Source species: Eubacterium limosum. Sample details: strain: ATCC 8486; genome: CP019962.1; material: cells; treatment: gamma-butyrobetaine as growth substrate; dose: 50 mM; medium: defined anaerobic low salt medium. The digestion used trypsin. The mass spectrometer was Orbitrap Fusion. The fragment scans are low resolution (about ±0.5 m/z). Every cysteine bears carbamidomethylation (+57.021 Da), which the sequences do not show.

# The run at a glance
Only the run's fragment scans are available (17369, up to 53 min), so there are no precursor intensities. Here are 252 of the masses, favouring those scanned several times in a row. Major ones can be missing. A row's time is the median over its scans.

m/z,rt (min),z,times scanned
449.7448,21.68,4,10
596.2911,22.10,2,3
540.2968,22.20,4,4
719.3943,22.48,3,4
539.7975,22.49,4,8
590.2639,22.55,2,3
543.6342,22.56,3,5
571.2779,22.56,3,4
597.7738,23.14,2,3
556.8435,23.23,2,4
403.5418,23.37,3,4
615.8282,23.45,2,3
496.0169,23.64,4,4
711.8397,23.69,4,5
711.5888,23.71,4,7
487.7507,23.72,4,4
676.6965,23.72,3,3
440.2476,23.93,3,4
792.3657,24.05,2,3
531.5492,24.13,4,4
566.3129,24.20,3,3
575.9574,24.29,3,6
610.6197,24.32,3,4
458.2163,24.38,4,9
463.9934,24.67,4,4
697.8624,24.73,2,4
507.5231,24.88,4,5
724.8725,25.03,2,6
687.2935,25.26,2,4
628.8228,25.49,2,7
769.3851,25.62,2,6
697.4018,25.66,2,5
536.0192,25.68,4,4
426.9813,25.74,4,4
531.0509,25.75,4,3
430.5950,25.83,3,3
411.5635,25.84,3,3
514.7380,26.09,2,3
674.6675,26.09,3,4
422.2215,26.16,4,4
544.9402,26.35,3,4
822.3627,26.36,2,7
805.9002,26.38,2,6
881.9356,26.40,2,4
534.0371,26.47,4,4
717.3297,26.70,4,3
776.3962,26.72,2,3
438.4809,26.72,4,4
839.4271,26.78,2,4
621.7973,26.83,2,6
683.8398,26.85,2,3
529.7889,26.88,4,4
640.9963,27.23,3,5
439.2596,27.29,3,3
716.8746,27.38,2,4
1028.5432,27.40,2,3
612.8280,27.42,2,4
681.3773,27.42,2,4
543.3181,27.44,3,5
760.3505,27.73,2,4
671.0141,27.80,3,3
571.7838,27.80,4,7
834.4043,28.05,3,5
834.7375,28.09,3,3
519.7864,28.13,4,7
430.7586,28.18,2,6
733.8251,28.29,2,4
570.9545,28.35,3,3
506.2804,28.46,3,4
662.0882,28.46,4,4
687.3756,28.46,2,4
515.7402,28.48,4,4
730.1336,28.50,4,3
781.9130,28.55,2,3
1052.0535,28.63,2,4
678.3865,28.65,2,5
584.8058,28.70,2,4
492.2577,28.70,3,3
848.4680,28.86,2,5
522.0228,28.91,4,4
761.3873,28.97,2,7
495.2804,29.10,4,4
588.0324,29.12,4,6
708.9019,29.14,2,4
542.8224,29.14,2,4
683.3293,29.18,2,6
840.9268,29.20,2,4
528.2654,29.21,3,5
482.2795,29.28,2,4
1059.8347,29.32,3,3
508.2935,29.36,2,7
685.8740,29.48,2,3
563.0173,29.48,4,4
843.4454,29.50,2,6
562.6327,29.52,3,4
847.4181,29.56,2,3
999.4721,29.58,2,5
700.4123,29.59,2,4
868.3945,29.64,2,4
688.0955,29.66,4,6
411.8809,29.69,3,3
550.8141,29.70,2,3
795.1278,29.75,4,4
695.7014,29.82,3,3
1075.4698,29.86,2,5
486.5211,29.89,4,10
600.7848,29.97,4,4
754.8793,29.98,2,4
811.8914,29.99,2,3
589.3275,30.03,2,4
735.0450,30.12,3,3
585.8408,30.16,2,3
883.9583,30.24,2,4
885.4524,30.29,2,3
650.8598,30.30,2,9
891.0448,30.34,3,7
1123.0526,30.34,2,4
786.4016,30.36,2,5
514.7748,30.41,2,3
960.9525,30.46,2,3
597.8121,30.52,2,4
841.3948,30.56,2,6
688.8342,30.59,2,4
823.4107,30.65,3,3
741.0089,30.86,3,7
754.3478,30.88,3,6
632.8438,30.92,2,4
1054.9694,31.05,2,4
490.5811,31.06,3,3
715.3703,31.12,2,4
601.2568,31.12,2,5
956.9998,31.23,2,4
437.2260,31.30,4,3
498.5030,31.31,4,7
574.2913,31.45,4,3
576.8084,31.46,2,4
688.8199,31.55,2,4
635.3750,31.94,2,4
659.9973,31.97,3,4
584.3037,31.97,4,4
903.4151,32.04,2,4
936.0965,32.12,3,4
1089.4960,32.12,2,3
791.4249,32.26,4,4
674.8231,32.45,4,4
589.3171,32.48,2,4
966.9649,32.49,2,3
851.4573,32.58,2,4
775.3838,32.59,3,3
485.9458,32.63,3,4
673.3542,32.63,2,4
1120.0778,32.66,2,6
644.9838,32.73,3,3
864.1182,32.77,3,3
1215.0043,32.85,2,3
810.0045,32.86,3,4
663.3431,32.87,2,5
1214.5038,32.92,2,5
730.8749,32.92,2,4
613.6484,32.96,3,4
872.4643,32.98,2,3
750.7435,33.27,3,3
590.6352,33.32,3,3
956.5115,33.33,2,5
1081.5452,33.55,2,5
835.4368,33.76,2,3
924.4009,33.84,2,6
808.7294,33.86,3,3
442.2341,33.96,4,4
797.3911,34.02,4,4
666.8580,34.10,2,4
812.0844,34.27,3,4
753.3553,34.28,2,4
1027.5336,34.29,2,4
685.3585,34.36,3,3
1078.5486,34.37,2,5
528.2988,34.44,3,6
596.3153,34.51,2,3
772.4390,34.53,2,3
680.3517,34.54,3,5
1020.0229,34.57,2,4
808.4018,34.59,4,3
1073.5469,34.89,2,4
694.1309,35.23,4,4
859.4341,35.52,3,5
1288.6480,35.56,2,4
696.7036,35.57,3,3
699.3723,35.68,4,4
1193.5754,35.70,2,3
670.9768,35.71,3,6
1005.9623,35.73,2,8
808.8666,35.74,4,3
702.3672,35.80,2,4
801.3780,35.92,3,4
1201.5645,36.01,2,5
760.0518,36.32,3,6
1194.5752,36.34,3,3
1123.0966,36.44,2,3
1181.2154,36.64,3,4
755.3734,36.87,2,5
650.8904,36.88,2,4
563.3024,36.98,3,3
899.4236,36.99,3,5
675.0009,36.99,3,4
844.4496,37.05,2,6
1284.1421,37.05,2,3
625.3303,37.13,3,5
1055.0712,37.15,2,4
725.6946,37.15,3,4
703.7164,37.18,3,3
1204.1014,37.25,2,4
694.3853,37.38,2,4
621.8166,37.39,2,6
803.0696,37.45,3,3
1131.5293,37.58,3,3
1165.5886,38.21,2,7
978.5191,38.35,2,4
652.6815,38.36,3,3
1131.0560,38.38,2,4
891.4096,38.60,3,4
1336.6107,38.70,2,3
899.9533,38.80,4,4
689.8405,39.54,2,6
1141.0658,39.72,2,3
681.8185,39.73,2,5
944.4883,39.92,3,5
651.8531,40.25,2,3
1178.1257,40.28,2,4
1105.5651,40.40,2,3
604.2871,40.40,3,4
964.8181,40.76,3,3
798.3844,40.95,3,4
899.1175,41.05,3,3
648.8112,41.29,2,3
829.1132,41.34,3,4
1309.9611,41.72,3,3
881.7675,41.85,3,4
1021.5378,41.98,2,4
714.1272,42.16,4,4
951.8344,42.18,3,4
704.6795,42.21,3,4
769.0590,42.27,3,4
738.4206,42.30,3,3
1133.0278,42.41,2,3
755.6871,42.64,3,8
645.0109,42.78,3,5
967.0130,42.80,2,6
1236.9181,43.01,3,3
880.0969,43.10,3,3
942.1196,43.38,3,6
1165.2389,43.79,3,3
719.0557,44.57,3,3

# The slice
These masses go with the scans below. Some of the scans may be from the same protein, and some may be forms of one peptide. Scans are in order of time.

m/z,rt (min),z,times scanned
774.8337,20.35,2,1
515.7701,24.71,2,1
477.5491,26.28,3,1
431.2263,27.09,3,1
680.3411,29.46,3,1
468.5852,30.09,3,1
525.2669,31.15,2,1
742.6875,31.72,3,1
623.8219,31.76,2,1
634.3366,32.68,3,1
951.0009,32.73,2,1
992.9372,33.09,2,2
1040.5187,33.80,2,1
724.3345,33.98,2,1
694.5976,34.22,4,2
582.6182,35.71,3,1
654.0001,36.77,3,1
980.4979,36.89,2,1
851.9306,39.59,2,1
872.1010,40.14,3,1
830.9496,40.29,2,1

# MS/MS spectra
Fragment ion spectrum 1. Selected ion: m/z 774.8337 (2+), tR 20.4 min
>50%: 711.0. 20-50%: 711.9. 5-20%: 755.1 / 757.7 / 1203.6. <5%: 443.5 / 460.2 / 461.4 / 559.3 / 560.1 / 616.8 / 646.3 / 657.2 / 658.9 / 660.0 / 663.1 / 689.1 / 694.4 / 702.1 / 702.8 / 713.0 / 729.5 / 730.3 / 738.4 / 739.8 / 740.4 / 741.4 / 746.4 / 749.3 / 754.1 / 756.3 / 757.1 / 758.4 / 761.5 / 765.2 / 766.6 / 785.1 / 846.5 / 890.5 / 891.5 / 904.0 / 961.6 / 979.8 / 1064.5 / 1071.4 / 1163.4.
Peak assignments:
| m/z | ion |
|---|---|
| 460.2 | y4 |
| 646.3 | y6 |
| 890.5 | y8 |
| 961.6 | y9 |
| 1163.4 | y11 |
| 711.0 | y13^2 |
| 1203.6 | b12 |
| 891.5 | y8 iso1 |
Best match: GAPCSDADESVNQAK
Confidence: 99%
Source protein: Toll/interleukin-1 receptor domain-containing protein (B2M23_09290, A0AAC9W2I4)

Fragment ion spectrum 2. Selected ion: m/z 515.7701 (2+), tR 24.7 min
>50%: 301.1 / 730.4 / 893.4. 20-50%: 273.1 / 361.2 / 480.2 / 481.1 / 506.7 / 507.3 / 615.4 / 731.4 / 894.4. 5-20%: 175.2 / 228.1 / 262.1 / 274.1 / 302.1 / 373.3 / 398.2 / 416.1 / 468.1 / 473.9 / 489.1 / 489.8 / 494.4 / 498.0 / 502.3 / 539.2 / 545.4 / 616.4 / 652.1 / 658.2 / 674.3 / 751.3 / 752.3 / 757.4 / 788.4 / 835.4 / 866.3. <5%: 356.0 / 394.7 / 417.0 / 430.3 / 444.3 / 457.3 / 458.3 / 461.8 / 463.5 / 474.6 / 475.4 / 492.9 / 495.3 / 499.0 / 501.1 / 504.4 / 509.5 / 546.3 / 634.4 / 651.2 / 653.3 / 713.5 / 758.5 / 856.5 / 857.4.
Peak assignments:
| m/z | ion |
|---|---|
| 175.2 | y1 |
| 274.1 | y2 |
| 373.3 | y3 |
| 502.3 | y4 |
| 615.4 | y5 |
| 730.4 | y6 |
| 893.4 | y7 |
| 301.1 | b2 |
| 416.1 | b3 |
| 658.2 | b5 |
| 757.4 | b6 |
| 856.5 | b7 |
| 398.2 | b3-18 |
| 273.1 | a2 |
| 506.7 | precursor-18^2 |
| 417.0 | b3 iso1 |
| 616.4 | y5 iso1 |
| 731.4 | y6 iso1 |
| 758.5 | b6 iso1 |
| 857.4 | b7 iso1 |
| 894.4 | y7 iso1 |
Best match: HYDLEVVR
Confidence: 99%
Source protein: Cysteine--tRNA ligase (cysS, A0AAC9QVI0)

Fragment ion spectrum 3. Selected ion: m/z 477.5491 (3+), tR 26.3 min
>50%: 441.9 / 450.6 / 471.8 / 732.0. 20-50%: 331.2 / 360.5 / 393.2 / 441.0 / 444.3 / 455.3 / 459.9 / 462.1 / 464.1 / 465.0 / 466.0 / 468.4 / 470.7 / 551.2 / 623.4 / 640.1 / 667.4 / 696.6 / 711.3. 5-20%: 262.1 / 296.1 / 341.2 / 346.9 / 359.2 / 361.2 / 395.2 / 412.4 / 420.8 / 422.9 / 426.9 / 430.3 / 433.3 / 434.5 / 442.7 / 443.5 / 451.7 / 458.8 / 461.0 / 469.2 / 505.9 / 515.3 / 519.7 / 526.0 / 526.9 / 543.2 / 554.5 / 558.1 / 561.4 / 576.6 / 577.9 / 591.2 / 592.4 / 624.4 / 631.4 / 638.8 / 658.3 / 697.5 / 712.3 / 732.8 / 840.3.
Peak assignments:
| m/z | ion |
|---|---|
| 262.1 | y2 |
| 393.2 | y3 |
| 464.1 | y4 |
| 551.2 | y5 |
| 711.3 | y6 |
| 840.3 | y7 |
| 420.8 | y7^2 |
| 638.8 | y10^2 |
| 667.4 | y11^2 |
| 341.2 | b3 |
| 591.2 | b5 |
| 296.1 | b5^2 |
| 360.5 | b6^2 |
| 441.0 | b7^2 |
| 519.7 | b9^2 |
| 471.8 | precursor-18^3 |
| 712.3 | y6 iso1 |
Best match: PGWHIECSAMSR
Confidence: 99%
Source protein: Cysteine--tRNA ligase (cysS, A0AAC9QVI0)

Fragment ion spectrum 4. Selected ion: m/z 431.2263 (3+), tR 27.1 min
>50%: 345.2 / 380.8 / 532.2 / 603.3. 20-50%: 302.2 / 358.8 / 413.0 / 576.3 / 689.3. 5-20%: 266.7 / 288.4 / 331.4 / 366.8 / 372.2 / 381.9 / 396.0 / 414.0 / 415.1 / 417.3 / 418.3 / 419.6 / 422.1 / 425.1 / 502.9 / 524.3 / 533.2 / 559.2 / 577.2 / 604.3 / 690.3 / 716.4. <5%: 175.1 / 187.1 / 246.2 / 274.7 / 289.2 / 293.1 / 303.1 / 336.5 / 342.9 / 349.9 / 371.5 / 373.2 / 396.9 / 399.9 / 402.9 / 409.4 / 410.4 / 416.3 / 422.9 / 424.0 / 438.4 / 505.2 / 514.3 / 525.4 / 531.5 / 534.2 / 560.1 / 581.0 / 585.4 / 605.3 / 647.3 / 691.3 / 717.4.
Peak assignments:
| m/z | ion |
|---|---|
| 175.1 | y1 |
| 417.3 | y3 |
| 532.2 | y4 |
| 603.3 | y5 |
| 302.2 | y5^2 |
| 716.4 | y6 |
| 358.8 | y6^2 |
| 505.2 | b4 |
| 576.3 | b5 |
| 689.3 | b6 |
| 345.2 | b6^2 |
| 380.8 | b7^2 |
| 502.9 | b9^2 |
| 514.3 | y4-18 |
| 288.4 | y2 or b5^2 |
| 533.2 | y4 iso1 |
| 577.2 | b5 iso1 |
| 604.3 | y5 iso1 |
| 690.3 | b6 iso1 |
| 717.4 | y6 iso1 |
Best match: NKDFALADEIR
Confidence: 99%
Source protein: Cysteine--tRNA ligase (cysS, A0AAC9QVI0)

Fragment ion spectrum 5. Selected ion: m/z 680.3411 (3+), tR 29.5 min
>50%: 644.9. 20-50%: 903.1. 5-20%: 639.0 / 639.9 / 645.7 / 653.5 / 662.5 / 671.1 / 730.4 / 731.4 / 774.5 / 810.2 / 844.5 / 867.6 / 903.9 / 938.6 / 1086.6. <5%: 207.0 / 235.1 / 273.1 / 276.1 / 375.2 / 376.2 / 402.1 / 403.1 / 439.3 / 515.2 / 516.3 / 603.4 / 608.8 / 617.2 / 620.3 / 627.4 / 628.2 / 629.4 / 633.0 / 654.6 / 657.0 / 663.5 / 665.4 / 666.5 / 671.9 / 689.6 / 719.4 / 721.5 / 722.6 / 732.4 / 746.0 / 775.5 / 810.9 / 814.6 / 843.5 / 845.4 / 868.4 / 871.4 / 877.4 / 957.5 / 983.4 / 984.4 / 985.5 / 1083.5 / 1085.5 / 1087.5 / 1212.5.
Peak assignments:
| m/z | ion |
|---|---|
| 276.1 | y2 |
| 877.4 | y7 |
| 689.6 | y12^2 |
| 774.5 | y14^2 |
| 810.2 | y15^2 |
| 867.6 | y16^2 |
| 903.1 | y17^2 |
| 938.6 | y18^2 |
| 235.1 | b2 |
| 662.5 | b7 |
| 663.5 | b7 iso1 |
Best match: YAADAGIVDASKPFEVETR
Confidence: 98%
Source protein: Diaminopimelate epimerase (dapF, A0AAC9QUD1)

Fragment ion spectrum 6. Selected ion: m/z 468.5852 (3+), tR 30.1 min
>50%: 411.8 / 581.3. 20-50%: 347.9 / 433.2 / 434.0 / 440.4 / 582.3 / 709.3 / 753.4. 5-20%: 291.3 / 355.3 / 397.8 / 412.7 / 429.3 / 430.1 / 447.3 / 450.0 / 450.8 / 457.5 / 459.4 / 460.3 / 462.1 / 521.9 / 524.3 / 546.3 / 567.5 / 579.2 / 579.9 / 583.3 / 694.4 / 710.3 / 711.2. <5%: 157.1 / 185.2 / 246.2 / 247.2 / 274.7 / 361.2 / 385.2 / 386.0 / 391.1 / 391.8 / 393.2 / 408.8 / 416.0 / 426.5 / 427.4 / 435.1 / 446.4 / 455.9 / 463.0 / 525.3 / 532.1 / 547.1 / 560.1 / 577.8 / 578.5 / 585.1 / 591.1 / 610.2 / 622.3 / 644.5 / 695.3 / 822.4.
Peak assignments:
| m/z | ion |
|---|---|
| 246.2 | y2 |
| 361.2 | y3 |
| 524.3 | y4 |
| 581.3 | y5 |
| 291.3 | y5^2 |
| 694.4 | y6 |
| 347.9 | y6^2 |
| 429.3 | y7^2 |
| 546.3 | b4 |
| 709.3 | b5 |
| 355.3 | b5^2 |
| 822.4 | b6 |
| 411.8 | b6^2 |
| 440.4 | b7^2 |
| 521.9 | b8^2 |
| 579.2 | b9^2 |
| 525.3 | y4 iso1 |
| 547.1 | b4 iso1 |
| 582.3 | y5 iso1 |
| 695.3 | y6 iso1 |
| 710.3 | b5 iso1 |
Best match: RFLEYIGYDVK isolated at M+1
Confidence: 99%
Source protein: Cysteine--tRNA ligase (cysS, A0AAC9QVI0)

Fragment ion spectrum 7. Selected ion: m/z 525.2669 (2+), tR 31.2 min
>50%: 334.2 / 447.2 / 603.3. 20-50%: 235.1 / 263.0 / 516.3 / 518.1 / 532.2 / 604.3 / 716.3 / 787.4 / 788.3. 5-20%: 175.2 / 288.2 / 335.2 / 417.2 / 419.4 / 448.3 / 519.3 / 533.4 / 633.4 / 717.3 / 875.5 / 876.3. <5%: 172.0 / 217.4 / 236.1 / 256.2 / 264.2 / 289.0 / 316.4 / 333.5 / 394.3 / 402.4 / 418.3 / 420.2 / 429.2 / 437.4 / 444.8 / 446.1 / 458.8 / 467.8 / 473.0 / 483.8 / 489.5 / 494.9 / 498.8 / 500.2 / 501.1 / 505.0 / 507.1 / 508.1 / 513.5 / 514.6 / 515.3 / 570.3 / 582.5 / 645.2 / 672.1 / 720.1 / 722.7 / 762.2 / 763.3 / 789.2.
Relative to scan 4, the neutral mass is about 242.14 Da lighter. The peaks in common include that scan's y1, y3, y4, y5 and y6. Shifted by that mass: scan 4's b4 to 263.0 (b2 here), b5 to 334.2 (b3 here), b6 to 447.2 (b4 here).
Peak assignments:
| m/z | ion |
|---|---|
| 175.2 | y1 |
| 288.2 | y2 |
| 417.2 | y3 |
| 532.2 | y4 |
| 603.3 | y5 |
| 716.3 | y6 |
| 787.4 | y7 |
| 394.3 | y7^2 |
| 263.0 | b2 |
| 334.2 | b3 |
| 447.2 | b4 |
| 518.1 | b5 |
| 633.4 | b6 |
| 762.2 | b7 |
| 875.5 | b8 |
| 235.1 | a2 |
| 516.3 | precursor-18^2 |
| 418.3 | y3 iso1 |
| 448.3 | b4 iso1 |
| 519.3 | b5 iso1 |
| 604.3 | y5 iso1 |
| 717.3 | y6 iso1 |
| 788.3 | y7 iso1 |
| 876.3 | b8 iso1 |
Best match: DFALADEIR
Confidence: 99%
Source protein: Cysteine--tRNA ligase (cysS, A0AAC9QVI0)

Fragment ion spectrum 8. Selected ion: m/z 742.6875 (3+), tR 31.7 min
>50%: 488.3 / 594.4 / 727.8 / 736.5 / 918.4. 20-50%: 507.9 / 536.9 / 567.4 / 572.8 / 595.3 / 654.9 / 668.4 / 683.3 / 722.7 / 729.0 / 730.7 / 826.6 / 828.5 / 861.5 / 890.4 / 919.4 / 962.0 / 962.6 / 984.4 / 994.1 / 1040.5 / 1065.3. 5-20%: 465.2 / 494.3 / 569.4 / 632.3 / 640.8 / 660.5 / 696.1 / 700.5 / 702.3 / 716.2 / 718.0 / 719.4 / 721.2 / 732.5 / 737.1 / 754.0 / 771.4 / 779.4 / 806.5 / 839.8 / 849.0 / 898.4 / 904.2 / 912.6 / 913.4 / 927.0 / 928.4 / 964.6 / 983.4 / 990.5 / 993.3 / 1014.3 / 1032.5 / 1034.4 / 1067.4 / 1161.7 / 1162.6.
Peak assignments:
| m/z | ion |
|---|---|
| 488.3 | y4 |
| 732.5 | y6 |
| 861.5 | y7 |
| 918.4 | y8 |
| 1065.3 | y9 |
| 928.4 | y17^2 |
| 993.3 | y18^2 |
| 771.4 | b7 |
| 1014.3 | b10 |
| 507.9 | b10^2 |
| 654.9 | b12^2 |
| 1040.5 | b19^2 |
| 683.3 | b13^2 or b6-17 |
| 828.5 | y15^2 or b8 |
| 919.4 | y8 iso1 |
Best match: LKEAEEAGADFFGEDEIIDK
Confidence: 99%
Source protein: Large ribosomal subunit protein uL1 (rplA, A0AAC9W2D1)

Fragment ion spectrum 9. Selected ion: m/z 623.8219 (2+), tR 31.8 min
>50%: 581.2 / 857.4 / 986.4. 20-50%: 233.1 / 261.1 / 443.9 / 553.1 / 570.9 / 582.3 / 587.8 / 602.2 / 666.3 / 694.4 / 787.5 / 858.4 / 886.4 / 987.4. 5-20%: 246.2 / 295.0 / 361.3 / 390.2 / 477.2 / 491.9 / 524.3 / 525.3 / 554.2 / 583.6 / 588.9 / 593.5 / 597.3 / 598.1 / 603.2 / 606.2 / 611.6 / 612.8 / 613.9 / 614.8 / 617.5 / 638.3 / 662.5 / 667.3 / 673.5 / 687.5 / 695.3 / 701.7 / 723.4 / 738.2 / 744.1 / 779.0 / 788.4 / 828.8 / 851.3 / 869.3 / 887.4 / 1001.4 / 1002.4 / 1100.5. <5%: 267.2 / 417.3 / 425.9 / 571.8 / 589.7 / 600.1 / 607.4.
Peak assignments:
| m/z | ion |
|---|---|
| 246.2 | y2 |
| 361.3 | y3 |
| 524.3 | y4 |
| 581.2 | y5 |
| 694.4 | y6 |
| 857.4 | y7 |
| 986.4 | y8 |
| 261.1 | b2 |
| 390.2 | b3 |
| 553.1 | b4 |
| 666.3 | b5 |
| 723.4 | b6 |
| 886.4 | b7 |
| 1001.4 | b8 |
| 1100.5 | b9 |
| 233.1 | a2 |
| 638.3 | a5 |
| 614.8 | precursor-18^2 |
| 554.2 | b4 iso1 |
| 582.3 | y5 iso1 |
| 667.3 | b5 iso1 |
| 695.3 | y6 iso1 |
| 858.4 | y7 iso1 |
| 887.4 | b7 iso1 |
| 987.4 | y8 iso1 |
| 1002.4 | b8 iso1 |
Best match: FLEYIGYDVK
Confidence: 99%
Source protein: Cysteine--tRNA ligase (cysS, A0AAC9QVI0)

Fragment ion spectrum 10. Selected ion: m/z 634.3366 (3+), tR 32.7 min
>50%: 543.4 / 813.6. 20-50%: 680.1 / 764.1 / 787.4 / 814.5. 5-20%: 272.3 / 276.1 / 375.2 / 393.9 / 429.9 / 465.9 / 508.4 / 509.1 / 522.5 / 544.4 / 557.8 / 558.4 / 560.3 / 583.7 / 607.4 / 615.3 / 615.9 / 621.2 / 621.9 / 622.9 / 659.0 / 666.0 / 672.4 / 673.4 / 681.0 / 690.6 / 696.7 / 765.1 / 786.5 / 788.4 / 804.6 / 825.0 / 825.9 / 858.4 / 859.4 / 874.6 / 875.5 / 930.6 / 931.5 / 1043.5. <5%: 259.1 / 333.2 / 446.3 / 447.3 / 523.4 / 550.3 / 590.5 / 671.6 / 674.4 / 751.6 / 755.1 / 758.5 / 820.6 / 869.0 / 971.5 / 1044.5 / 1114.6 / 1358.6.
Peak assignments:
| m/z | ion |
|---|---|
| 333.2 | y3 |
| 446.3 | y4 |
| 543.4 | y5 |
| 272.3 | y5^2 |
| 672.4 | y6 |
| 787.4 | y7 |
| 858.4 | y8 |
| 429.9 | y8^2 |
| 971.5 | y9 |
| 590.5 | y11^2 |
| 690.6 | y13^2 |
| 764.1 | y14^2 |
| 813.6 | y15^2 |
| 276.1 | b2 |
| 375.2 | b3 |
| 930.6 | b8 |
| 465.9 | b8^2 |
| 1043.5 | b9 |
| 522.5 | b9^2 |
| 1114.6 | b10 |
| 557.8 | b10^2 |
| 615.3 | b11^2 |
| 1358.6 | b12 |
| 680.1 | b12^2 |
| 820.6 | b15^2 |
| 259.1 | b2-17 |
| 607.4 | a5 |
| 544.4 | y5 iso1 |
| 788.4 | y7 iso1 |
| 1044.5 | b9 iso1 |
Best match: FQVFLSHALADEPLASR
Confidence: 99%
Source protein: Toll/interleukin-1 receptor domain-containing protein (B2M23_09290, A0AAC9W2I4)

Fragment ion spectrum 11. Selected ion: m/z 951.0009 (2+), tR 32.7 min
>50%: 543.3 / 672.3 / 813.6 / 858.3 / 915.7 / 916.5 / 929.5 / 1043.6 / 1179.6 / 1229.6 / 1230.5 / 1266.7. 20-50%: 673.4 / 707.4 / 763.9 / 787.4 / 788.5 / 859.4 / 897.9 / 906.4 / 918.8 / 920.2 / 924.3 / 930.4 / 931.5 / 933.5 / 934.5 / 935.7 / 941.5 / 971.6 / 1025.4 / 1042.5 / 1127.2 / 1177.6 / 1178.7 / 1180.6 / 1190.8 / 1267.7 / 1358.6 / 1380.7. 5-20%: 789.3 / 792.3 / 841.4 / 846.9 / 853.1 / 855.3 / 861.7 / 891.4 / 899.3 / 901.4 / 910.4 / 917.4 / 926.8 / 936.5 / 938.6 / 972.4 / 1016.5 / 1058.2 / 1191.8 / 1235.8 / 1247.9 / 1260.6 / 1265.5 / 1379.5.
The same neutral mass as scan 10, at another charge and at about the same time. Recurring here: scan 10's b12, y5, y6, y7, y8, y9, y14^2 and y15^2.
Peak assignments:
| m/z | ion |
|---|---|
| 543.3 | y5 |
| 672.3 | y6 |
| 787.4 | y7 |
| 858.3 | y8 |
| 971.6 | y9 |
| 1042.5 | y10 |
| 1179.6 | y11 |
| 1266.7 | y12 |
| 763.9 | y14^2 |
| 813.6 | y15^2 |
| 1043.6 | b9 |
| 1229.6 | b11 |
| 1358.6 | b12 |
| 841.4 | b7-18 or y8-17 |
| 673.4 | y6 iso1 |
| 972.4 | y9 iso1 |
| 1180.6 | y11 iso1 |
| 1230.5 | b11 iso1 |
| 1267.7 | y12 iso1 |
Best match: FQVFLSHALADEPLASR
Confidence: 99%
Source protein: Toll/interleukin-1 receptor domain-containing protein (B2M23_09290, A0AAC9W2I4)

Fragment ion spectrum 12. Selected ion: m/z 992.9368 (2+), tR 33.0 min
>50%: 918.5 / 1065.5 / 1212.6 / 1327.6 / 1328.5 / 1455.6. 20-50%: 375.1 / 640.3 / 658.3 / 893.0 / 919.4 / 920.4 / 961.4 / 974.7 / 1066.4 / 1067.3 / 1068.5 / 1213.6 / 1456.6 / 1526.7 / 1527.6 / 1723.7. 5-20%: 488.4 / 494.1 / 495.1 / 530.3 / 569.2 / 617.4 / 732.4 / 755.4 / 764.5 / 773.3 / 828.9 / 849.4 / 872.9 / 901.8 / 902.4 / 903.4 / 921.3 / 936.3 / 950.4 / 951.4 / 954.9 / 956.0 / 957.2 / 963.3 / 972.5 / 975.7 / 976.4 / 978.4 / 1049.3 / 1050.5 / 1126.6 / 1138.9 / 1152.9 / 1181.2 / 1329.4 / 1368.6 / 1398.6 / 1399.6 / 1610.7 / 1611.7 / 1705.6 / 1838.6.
Relative to scan 8, this peptide measures about 241.18 Da lighter. The peaks in common include that scan's y4, y6, y8 and y9. Moved by the same mass: that scan's b7 to 530.3 (b5 here), b10 to 773.3 (b8 here).
Peak assignments:
| m/z | ion |
|---|---|
| 375.1 | y3 |
| 488.4 | y4 |
| 617.4 | y5 |
| 732.4 | y6 |
| 918.5 | y8 |
| 1065.5 | y9 |
| 1212.6 | y10 |
| 1327.6 | y11 |
| 1398.6 | y12 |
| 1455.6 | y13 |
| 1526.7 | y14 |
| 893.0 | y16^2 |
| 530.3 | b5 |
| 658.3 | b7 |
| 773.3 | b8 |
| 1067.3 | b10 |
| 1368.6 | b13 |
| 1610.7 | b15 |
| 1723.7 | b16 |
| 569.2 | b6-18 |
| 640.3 | b7-18 |
| 755.4 | b8-18 |
| 902.4 | b9-18 |
| 1049.3 | b10-18 |
| 1705.6 | b16-18 |
| 903.4 | b9-18 iso1 |
| 919.4 | y8 iso1 |
| 1066.4 | y9 iso1 |
| 1068.5 | b10 iso1 |
| 1213.6 | y10 iso1 |
| 1328.5 | y11 iso1 |
| 1399.6 | y12 iso1 |
| 1456.6 | y13 iso1 |
| 1527.6 | y14 iso1 |
| 1611.7 | b15 iso1 |
Best match: EAEEAGADFFGEDEIIDK
Confidence: 99%
Source protein: Large ribosomal subunit protein uL1 (rplA, A0AAC9W2D1)

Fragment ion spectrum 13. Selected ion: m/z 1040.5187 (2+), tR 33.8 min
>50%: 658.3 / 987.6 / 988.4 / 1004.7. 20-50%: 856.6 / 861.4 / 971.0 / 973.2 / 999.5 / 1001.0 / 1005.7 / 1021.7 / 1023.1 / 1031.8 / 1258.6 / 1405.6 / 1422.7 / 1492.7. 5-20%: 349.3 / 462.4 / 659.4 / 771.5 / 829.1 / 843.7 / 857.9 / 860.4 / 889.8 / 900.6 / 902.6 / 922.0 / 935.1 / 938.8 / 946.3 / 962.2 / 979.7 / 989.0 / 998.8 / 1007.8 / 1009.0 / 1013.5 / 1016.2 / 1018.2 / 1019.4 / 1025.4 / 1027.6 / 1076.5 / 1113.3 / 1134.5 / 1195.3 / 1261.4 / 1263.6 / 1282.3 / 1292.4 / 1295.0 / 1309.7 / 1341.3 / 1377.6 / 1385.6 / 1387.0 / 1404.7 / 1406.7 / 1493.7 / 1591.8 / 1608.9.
Peak assignments:
| m/z | ion |
|---|---|
| 349.3 | y3 |
| 462.4 | y4 |
| 658.3 | y6 |
| 771.5 | y7 |
| 900.6 | y8 |
| 1258.6 | y11 |
| 1405.6 | y12 |
| 1492.7 | y13 |
| 1591.8 | y14 |
| 1309.7 | b12 |
| 1422.7 | b13 |
| 1404.7 | b13-18 |
| 1031.8 | precursor-18^2 |
| 659.4 | y6 iso1 |
| 1406.7 | y12 iso1 |
| 1493.7 | y13 iso1 |
Best match: VSMGNVSFETQEIPVISDK
Confidence: 99%
Source protein: Diaminopimelate epimerase (dapF, A0AAC9QUD1)

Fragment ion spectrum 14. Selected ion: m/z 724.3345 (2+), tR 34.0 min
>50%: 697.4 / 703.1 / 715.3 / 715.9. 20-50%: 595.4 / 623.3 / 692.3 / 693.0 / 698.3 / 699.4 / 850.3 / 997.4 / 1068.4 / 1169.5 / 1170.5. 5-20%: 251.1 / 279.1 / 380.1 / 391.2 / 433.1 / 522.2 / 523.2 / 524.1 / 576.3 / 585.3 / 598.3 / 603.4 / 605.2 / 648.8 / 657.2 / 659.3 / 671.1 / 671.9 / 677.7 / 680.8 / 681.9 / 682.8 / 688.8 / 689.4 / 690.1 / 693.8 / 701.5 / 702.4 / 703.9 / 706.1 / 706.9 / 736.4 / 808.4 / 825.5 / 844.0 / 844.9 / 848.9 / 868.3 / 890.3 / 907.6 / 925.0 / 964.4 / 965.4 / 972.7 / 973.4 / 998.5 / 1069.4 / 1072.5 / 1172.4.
Peak assignments:
| m/z | ion |
|---|---|
| 391.2 | y3 |
| 522.2 | y4 |
| 623.3 | y5 |
| 736.4 | y6 |
| 850.3 | y7 |
| 997.4 | y8 |
| 1068.4 | y9 |
| 1169.5 | y10 |
| 585.3 | y10^2 |
| 659.3 | y11^2 |
| 279.1 | b2 |
| 380.1 | b3 |
| 598.3 | b5 |
| 825.5 | b7 |
| 1172.4 | b10 |
| 433.1 | b4-18 |
| 808.4 | b7-17 |
| 251.1 | a2 |
| 715.3 | precursor-18^2 |
| 998.5 | y8 iso1 |
| 1069.4 | y9 iso1 |
| 1170.5 | y10 iso1 |
Best match: MFTAFNLTMDEK
Confidence: 99%
Source protein: Toll/interleukin-1 receptor domain-containing protein (B2M23_09290, A0AAC9W2I4)

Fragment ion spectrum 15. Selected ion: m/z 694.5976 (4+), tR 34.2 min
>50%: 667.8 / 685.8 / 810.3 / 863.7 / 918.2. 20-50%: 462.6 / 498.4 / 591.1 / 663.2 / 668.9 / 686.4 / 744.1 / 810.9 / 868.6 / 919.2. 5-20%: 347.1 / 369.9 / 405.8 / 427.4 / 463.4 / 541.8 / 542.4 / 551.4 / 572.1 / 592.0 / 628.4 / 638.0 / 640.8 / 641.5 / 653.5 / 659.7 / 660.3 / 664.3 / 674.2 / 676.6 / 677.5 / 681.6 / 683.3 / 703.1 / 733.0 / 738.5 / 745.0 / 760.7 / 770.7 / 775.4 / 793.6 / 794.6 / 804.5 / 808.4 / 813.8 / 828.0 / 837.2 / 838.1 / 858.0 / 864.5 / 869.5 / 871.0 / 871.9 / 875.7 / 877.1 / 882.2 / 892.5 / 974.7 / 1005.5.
Peak assignments:
| m/z | ion |
|---|---|
| 551.4 | y4 |
| 892.5 | y7 |
| 1005.5 | y8 |
| 653.5 | y10^2 |
| 703.1 | y11^2 |
| 760.7 | y12^2 |
| 868.6 | y14^2 |
| 918.2 | y15^2 |
| 974.7 | y16^2 |
| 863.7 | y21^3 |
| 347.1 | b2 |
| 685.8 | b11^2 |
| 628.4 | b10^2 or b15^3 |
| 810.3 | y20^3 or b6-17 |
Best match: WCSQQHIVSEDVYHLDLLYLQK isolated at M+1
Confidence: 99%
Source protein: Toll/interleukin-1 receptor domain-containing protein (B2M23_09290, A0AAC9W2I4)

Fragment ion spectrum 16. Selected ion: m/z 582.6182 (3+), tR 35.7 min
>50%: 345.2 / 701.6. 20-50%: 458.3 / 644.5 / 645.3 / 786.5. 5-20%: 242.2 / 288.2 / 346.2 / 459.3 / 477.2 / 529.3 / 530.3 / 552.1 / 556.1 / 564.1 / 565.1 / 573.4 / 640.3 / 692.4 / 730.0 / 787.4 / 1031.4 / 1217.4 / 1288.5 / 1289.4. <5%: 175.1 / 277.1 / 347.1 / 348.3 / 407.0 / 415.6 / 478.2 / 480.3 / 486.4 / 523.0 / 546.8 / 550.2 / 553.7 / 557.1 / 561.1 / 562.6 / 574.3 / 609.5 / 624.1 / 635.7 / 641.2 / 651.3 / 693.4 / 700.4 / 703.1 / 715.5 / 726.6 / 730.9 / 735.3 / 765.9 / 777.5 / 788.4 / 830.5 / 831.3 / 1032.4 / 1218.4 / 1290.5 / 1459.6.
Peak assignments:
| m/z | ion |
|---|---|
| 175.1 | y1 |
| 288.2 | y2 |
| 345.2 | y3 |
| 458.3 | y4 |
| 529.3 | y5 |
| 715.5 | y7 |
| 830.5 | y8 |
| 415.6 | y8^2 |
| 480.3 | y9^2 |
| 553.7 | y10^2 |
| 735.3 | y13^2 |
| 277.1 | b2 |
| 477.2 | b4 |
| 640.3 | b5 |
| 1031.4 | b8 |
| 552.1 | b9^2 |
| 1217.4 | b10 |
| 1288.5 | b11 |
| 701.6 | b12^2 |
| 730.0 | b13^2 |
| 786.5 | b14^2 |
| 692.4 | b12-18^2 |
| 777.5 | b14-18^2 |
| 644.5 | y6 or b11^2 |
| 478.2 | b4 iso1 |
| 641.2 | b5 iso1 |
| 1032.4 | b8 iso1 |
| 1218.4 | b10 iso1 |
| 1289.4 | b11 iso1 |
Best match: YIAEYFEDADALGIR
Confidence: 99%
Source protein: Cysteine--tRNA ligase (cysS, A0AAC9QVI0)

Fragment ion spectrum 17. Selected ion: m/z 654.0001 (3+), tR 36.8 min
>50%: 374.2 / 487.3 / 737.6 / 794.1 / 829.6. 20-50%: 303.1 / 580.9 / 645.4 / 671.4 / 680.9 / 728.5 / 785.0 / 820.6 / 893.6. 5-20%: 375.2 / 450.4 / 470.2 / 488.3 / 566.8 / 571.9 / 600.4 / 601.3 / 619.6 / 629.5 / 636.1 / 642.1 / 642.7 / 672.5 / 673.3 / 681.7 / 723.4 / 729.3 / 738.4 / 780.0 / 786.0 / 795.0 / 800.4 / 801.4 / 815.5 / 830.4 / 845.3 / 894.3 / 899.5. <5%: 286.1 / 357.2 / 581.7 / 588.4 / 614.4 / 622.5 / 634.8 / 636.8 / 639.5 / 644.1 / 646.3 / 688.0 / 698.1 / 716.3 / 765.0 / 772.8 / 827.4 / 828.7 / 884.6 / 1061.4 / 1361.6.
Peak assignments:
| m/z | ion |
|---|---|
| 303.1 | y2 |
| 374.2 | y3 |
| 487.3 | y4 |
| 600.4 | y5 |
| 671.4 | y6 |
| 800.4 | y7 |
| 899.5 | y8 |
| 450.4 | y8^2 |
| 716.3 | b6 |
| 845.3 | b7 |
| 1061.4 | b9 |
| 580.9 | b10^2 |
| 645.4 | b11^2 |
| 680.9 | b12^2 |
| 737.6 | b13^2 |
| 794.1 | b14^2 |
| 829.6 | b15^2 |
| 893.6 | b16^2 |
| 286.1 | y2-17 |
| 357.2 | y3-17 |
| 827.4 | b7-18 |
| 571.9 | b10-18^2 |
| 785.0 | b14-18^2 |
| 820.6 | b15-18^2 |
| 728.5 | b13-18^2 or y13-17^2 |
| 375.2 | y3 iso1 |
| 801.4 | y7 iso1 |
Best match: EKETDLESEVEALIAQR
Confidence: 99%
Source protein: Cysteine--tRNA ligase (cysS, A0AAC9QVI0)

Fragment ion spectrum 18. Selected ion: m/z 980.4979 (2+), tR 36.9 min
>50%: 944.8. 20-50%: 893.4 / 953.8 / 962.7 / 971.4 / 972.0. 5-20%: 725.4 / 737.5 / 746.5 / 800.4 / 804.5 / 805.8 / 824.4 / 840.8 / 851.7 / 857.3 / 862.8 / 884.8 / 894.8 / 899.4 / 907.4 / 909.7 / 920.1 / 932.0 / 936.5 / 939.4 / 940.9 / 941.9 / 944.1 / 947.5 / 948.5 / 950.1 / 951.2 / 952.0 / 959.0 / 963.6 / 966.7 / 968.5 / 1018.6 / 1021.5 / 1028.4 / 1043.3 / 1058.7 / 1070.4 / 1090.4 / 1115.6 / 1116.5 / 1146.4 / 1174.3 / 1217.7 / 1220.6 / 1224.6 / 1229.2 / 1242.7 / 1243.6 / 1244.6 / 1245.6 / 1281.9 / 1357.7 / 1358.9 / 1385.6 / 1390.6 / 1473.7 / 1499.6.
Same neutral mass as scan 17, in a different charge state and at about the same time. Shared peaks include that scan's b16^2, y7 and y8.
Peak assignments:
| m/z | ion |
|---|---|
| 800.4 | y7 |
| 899.4 | y8 |
| 1028.4 | y9 |
| 1115.6 | y10 |
| 1244.6 | y11 |
| 1357.7 | y12 |
| 1473.7 | b13 |
| 893.4 | b16^2 |
| 1043.3 | b9-18 |
| 971.4 | precursor-18^2 |
| 1116.5 | y10 iso1 |
| 1358.9 | y12 iso1 |
Best match: EKETDLESEVEALIAQR
Confidence: 99%
Source protein: Cysteine--tRNA ligase (cysS, A0AAC9QVI0)

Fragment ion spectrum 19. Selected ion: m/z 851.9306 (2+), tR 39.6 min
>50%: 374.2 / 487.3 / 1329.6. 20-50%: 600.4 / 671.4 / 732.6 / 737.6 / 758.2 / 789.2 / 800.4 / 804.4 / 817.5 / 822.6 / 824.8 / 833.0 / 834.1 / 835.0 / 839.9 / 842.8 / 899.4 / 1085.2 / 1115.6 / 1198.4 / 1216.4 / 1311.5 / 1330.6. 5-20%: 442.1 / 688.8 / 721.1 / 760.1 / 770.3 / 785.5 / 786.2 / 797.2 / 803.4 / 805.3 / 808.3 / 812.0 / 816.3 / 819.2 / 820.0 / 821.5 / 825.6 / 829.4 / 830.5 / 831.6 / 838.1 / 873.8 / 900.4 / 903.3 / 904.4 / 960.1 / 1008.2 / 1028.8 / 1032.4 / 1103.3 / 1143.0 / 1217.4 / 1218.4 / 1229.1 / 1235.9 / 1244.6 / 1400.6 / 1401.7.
Against scan 17, the neutral mass is about 257.13 Da lighter. Recurring here: that scan's y3, y4, y5, y6, y7 and y8. Moved by the same mass: scan 17's b9 to 804.4 (b7 here).
Peak assignments:
| m/z | ion |
|---|---|
| 374.2 | y3 |
| 487.3 | y4 |
| 600.4 | y5 |
| 671.4 | y6 |
| 800.4 | y7 |
| 899.4 | y8 |
| 1028.8 | y9 |
| 1115.6 | y10 |
| 1244.6 | y11 |
| 804.4 | b7 |
| 903.3 | b8 |
| 1032.4 | b9 |
| 1103.3 | b10 |
| 1216.4 | b11 |
| 1329.6 | b12 |
| 1400.6 | b13 |
| 786.2 | b7-18 |
| 1198.4 | b11-18 |
| 1311.5 | b12-18 |
| 842.8 | precursor-18^2 |
| 805.3 | b7 iso1 |
| 900.4 | y8 iso1 |
| 1217.4 | b11 iso1 |
| 1330.6 | b12 iso1 |
Best match: ETDLESEVEALIAQR
Confidence: 99%
Source protein: Cysteine--tRNA ligase (cysS, A0AAC9QVI0)

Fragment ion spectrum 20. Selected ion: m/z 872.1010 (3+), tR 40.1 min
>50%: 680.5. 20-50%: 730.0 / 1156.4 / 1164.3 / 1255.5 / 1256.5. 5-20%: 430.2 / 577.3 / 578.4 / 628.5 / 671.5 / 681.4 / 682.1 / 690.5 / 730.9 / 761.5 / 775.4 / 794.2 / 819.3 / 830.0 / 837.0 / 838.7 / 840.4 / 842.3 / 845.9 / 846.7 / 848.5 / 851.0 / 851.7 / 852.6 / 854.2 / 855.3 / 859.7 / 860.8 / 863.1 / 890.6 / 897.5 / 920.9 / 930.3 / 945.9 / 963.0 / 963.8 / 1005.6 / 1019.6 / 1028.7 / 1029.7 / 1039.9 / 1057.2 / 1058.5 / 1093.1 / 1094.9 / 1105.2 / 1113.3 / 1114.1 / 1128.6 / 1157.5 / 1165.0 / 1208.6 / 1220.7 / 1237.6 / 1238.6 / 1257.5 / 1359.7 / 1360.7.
Peak assignments:
| m/z | ion |
|---|---|
| 430.2 | y4 |
| 577.3 | y5 |
| 690.5 | y6 |
| 761.5 | y7 |
| 890.6 | y8 |
| 1359.7 | y12 |
| 680.5 | y12^2 |
| 730.0 | y13^2 |
| 794.2 | y14^2 |
| 859.7 | y15^2 |
| 1005.6 | y17^2 |
| 1208.6 | y21^2 |
| 897.5 | b8 |
| 1156.4 | b10 |
| 1255.5 | b11 |
| 628.5 | b11^2 |
| 963.0 | b17^2 |
| 1093.1 | b19^2 |
| 1128.6 | b20^2 |
| 1164.3 | b21^2 |
| 1220.7 | b22^2 |
| 671.5 | y12-18^2 |
| 1237.6 | b11-18 |
| 1019.6 | y9 or b18^2 |
| 1157.5 | b10 iso1 |
| 1238.6 | b11-18 iso1 |
| 1256.5 | b11 iso1 |
| 1360.7 | y12 iso1 |
Best match: VVFTGTYEMQVPNEEEALFAALR
Confidence: 99%
Source protein: Diaminopimelate epimerase (dapF, A0AAC9QUD1)

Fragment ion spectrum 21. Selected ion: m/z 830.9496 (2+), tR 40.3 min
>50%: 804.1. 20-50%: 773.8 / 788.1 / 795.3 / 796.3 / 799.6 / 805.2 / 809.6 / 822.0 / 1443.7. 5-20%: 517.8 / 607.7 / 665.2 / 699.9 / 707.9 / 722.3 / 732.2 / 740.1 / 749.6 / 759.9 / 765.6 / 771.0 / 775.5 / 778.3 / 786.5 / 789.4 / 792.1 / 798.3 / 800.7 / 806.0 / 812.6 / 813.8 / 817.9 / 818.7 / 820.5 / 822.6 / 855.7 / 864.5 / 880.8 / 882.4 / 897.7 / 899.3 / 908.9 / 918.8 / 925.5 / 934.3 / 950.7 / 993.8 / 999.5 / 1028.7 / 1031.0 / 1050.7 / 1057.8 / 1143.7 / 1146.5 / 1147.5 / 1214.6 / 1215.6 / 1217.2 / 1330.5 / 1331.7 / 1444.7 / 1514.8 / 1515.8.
Against scan 7, the neutral mass is about 611.37 Da heavier. Moved by the same mass, divided by the ion's charge: scan 7's y1 to 786.5 (y7 here), y3 to 1028.7 (y9 here), y4 to 1143.7 (y10 here), y5 to 1214.6 (y11 here), y7^2 to 699.9 (y13^2 here).
Peak assignments:
| m/z | ion |
|---|---|
| 786.5 | y7 |
| 1028.7 | y9 |
| 1143.7 | y10 |
| 1214.6 | y11 |
| 699.9 | y13^2 |
| 773.8 | y14^2 |
| 1146.5 | b10 |
| 1330.5 | b12 |
| 1443.7 | b13 |
| 1514.8 | b14 |
| 822.0 | precursor-18^2 |
| 1147.5 | b10 iso1 |
| 1215.6 | y11 iso1 |
| 1444.7 | b13 iso1 |
| 1515.8 | b14 iso1 |
Best match: DFALADEIRDALLAK
Confidence: 99%
Source protein: Cysteine--tRNA ligase (cysS, A0AAC9QVI0)

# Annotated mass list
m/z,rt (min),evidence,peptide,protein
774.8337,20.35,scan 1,GAPCSDADESVNQAK,Toll/interleukin-1 receptor domain-containing protein (A0AAC9W2I4)
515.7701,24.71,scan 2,HYDLEVVR,cysS
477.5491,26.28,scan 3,PGWHIECSAMSR,cysS
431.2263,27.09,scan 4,NKDFALADEIR,cysS
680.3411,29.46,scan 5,YAADAGIVDASKPFEVETR,dapF
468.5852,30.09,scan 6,RFLEYIGYDVK isolated at M+1,cysS
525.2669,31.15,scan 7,DFALADEIR,cysS
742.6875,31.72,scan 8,LKEAEEAGADFFGEDEIIDK,rplA
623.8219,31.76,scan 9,FLEYIGYDVK,cysS
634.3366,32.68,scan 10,FQVFLSHALADEPLASR,Toll/interleukin-1 receptor domain-containing protein (A0AAC9W2I4)
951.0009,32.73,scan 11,FQVFLSHALADEPLASR,Toll/interleukin-1 receptor domain-containing protein (A0AAC9W2I4)
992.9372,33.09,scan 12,EAEEAGADFFGEDEIIDK,rplA
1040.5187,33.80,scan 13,VSMGNVSFETQEIPVISDK,dapF
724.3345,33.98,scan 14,MFTAFNLTMDEK,Toll/interleukin-1 receptor domain-containing protein (A0AAC9W2I4)
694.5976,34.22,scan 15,WCSQQHIVSEDVYHLDLLYLQK isolated at M+1,Toll/interleukin-1 receptor domain-containing protein (A0AAC9W2I4)
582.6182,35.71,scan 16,YIAEYFEDADALGIR,cysS
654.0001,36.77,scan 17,EKETDLESEVEALIAQR,cysS
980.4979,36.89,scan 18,EKETDLESEVEALIAQR,cysS
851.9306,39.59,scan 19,ETDLESEVEALIAQR,cysS
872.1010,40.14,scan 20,VVFTGTYEMQVPNEEEALFAALR,dapF
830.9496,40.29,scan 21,DFALADEIRDALLAK,cysS

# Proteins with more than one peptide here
- Scans 1, 10, 11, 14 and 15: 4 peptides of Toll/interleukin-1 receptor domain-containing protein (B2M23_09290, A0AAC9W2I4). These scans cover residues 1-12, 20-34, 64-80 and 208-229 of its 233 residues.
- Scans 2, 3, 4, 6, 7, 9, 16, 17, 18, 19 and 21: 10 peptides of Cysteine--tRNA ligase (cysS, A0AAC9QVI0). These scans cover residues 51-61, 91-105, 201-212, 281-288, 411-427 and 433-449 of its 465 residues.
- Scans 5, 13 and 20: 3 peptides of Diaminopimelate epimerase (dapF, A0AAC9QUD1). These scans cover residues 81-99, 119-137 and 268-290 of its 292 residues.
- Scans 8 and 12: 2 peptides of Large ribosomal subunit protein uL1 (rplA, A0AAC9W2D1). These scans cover residues 83-102 of its 229 residues.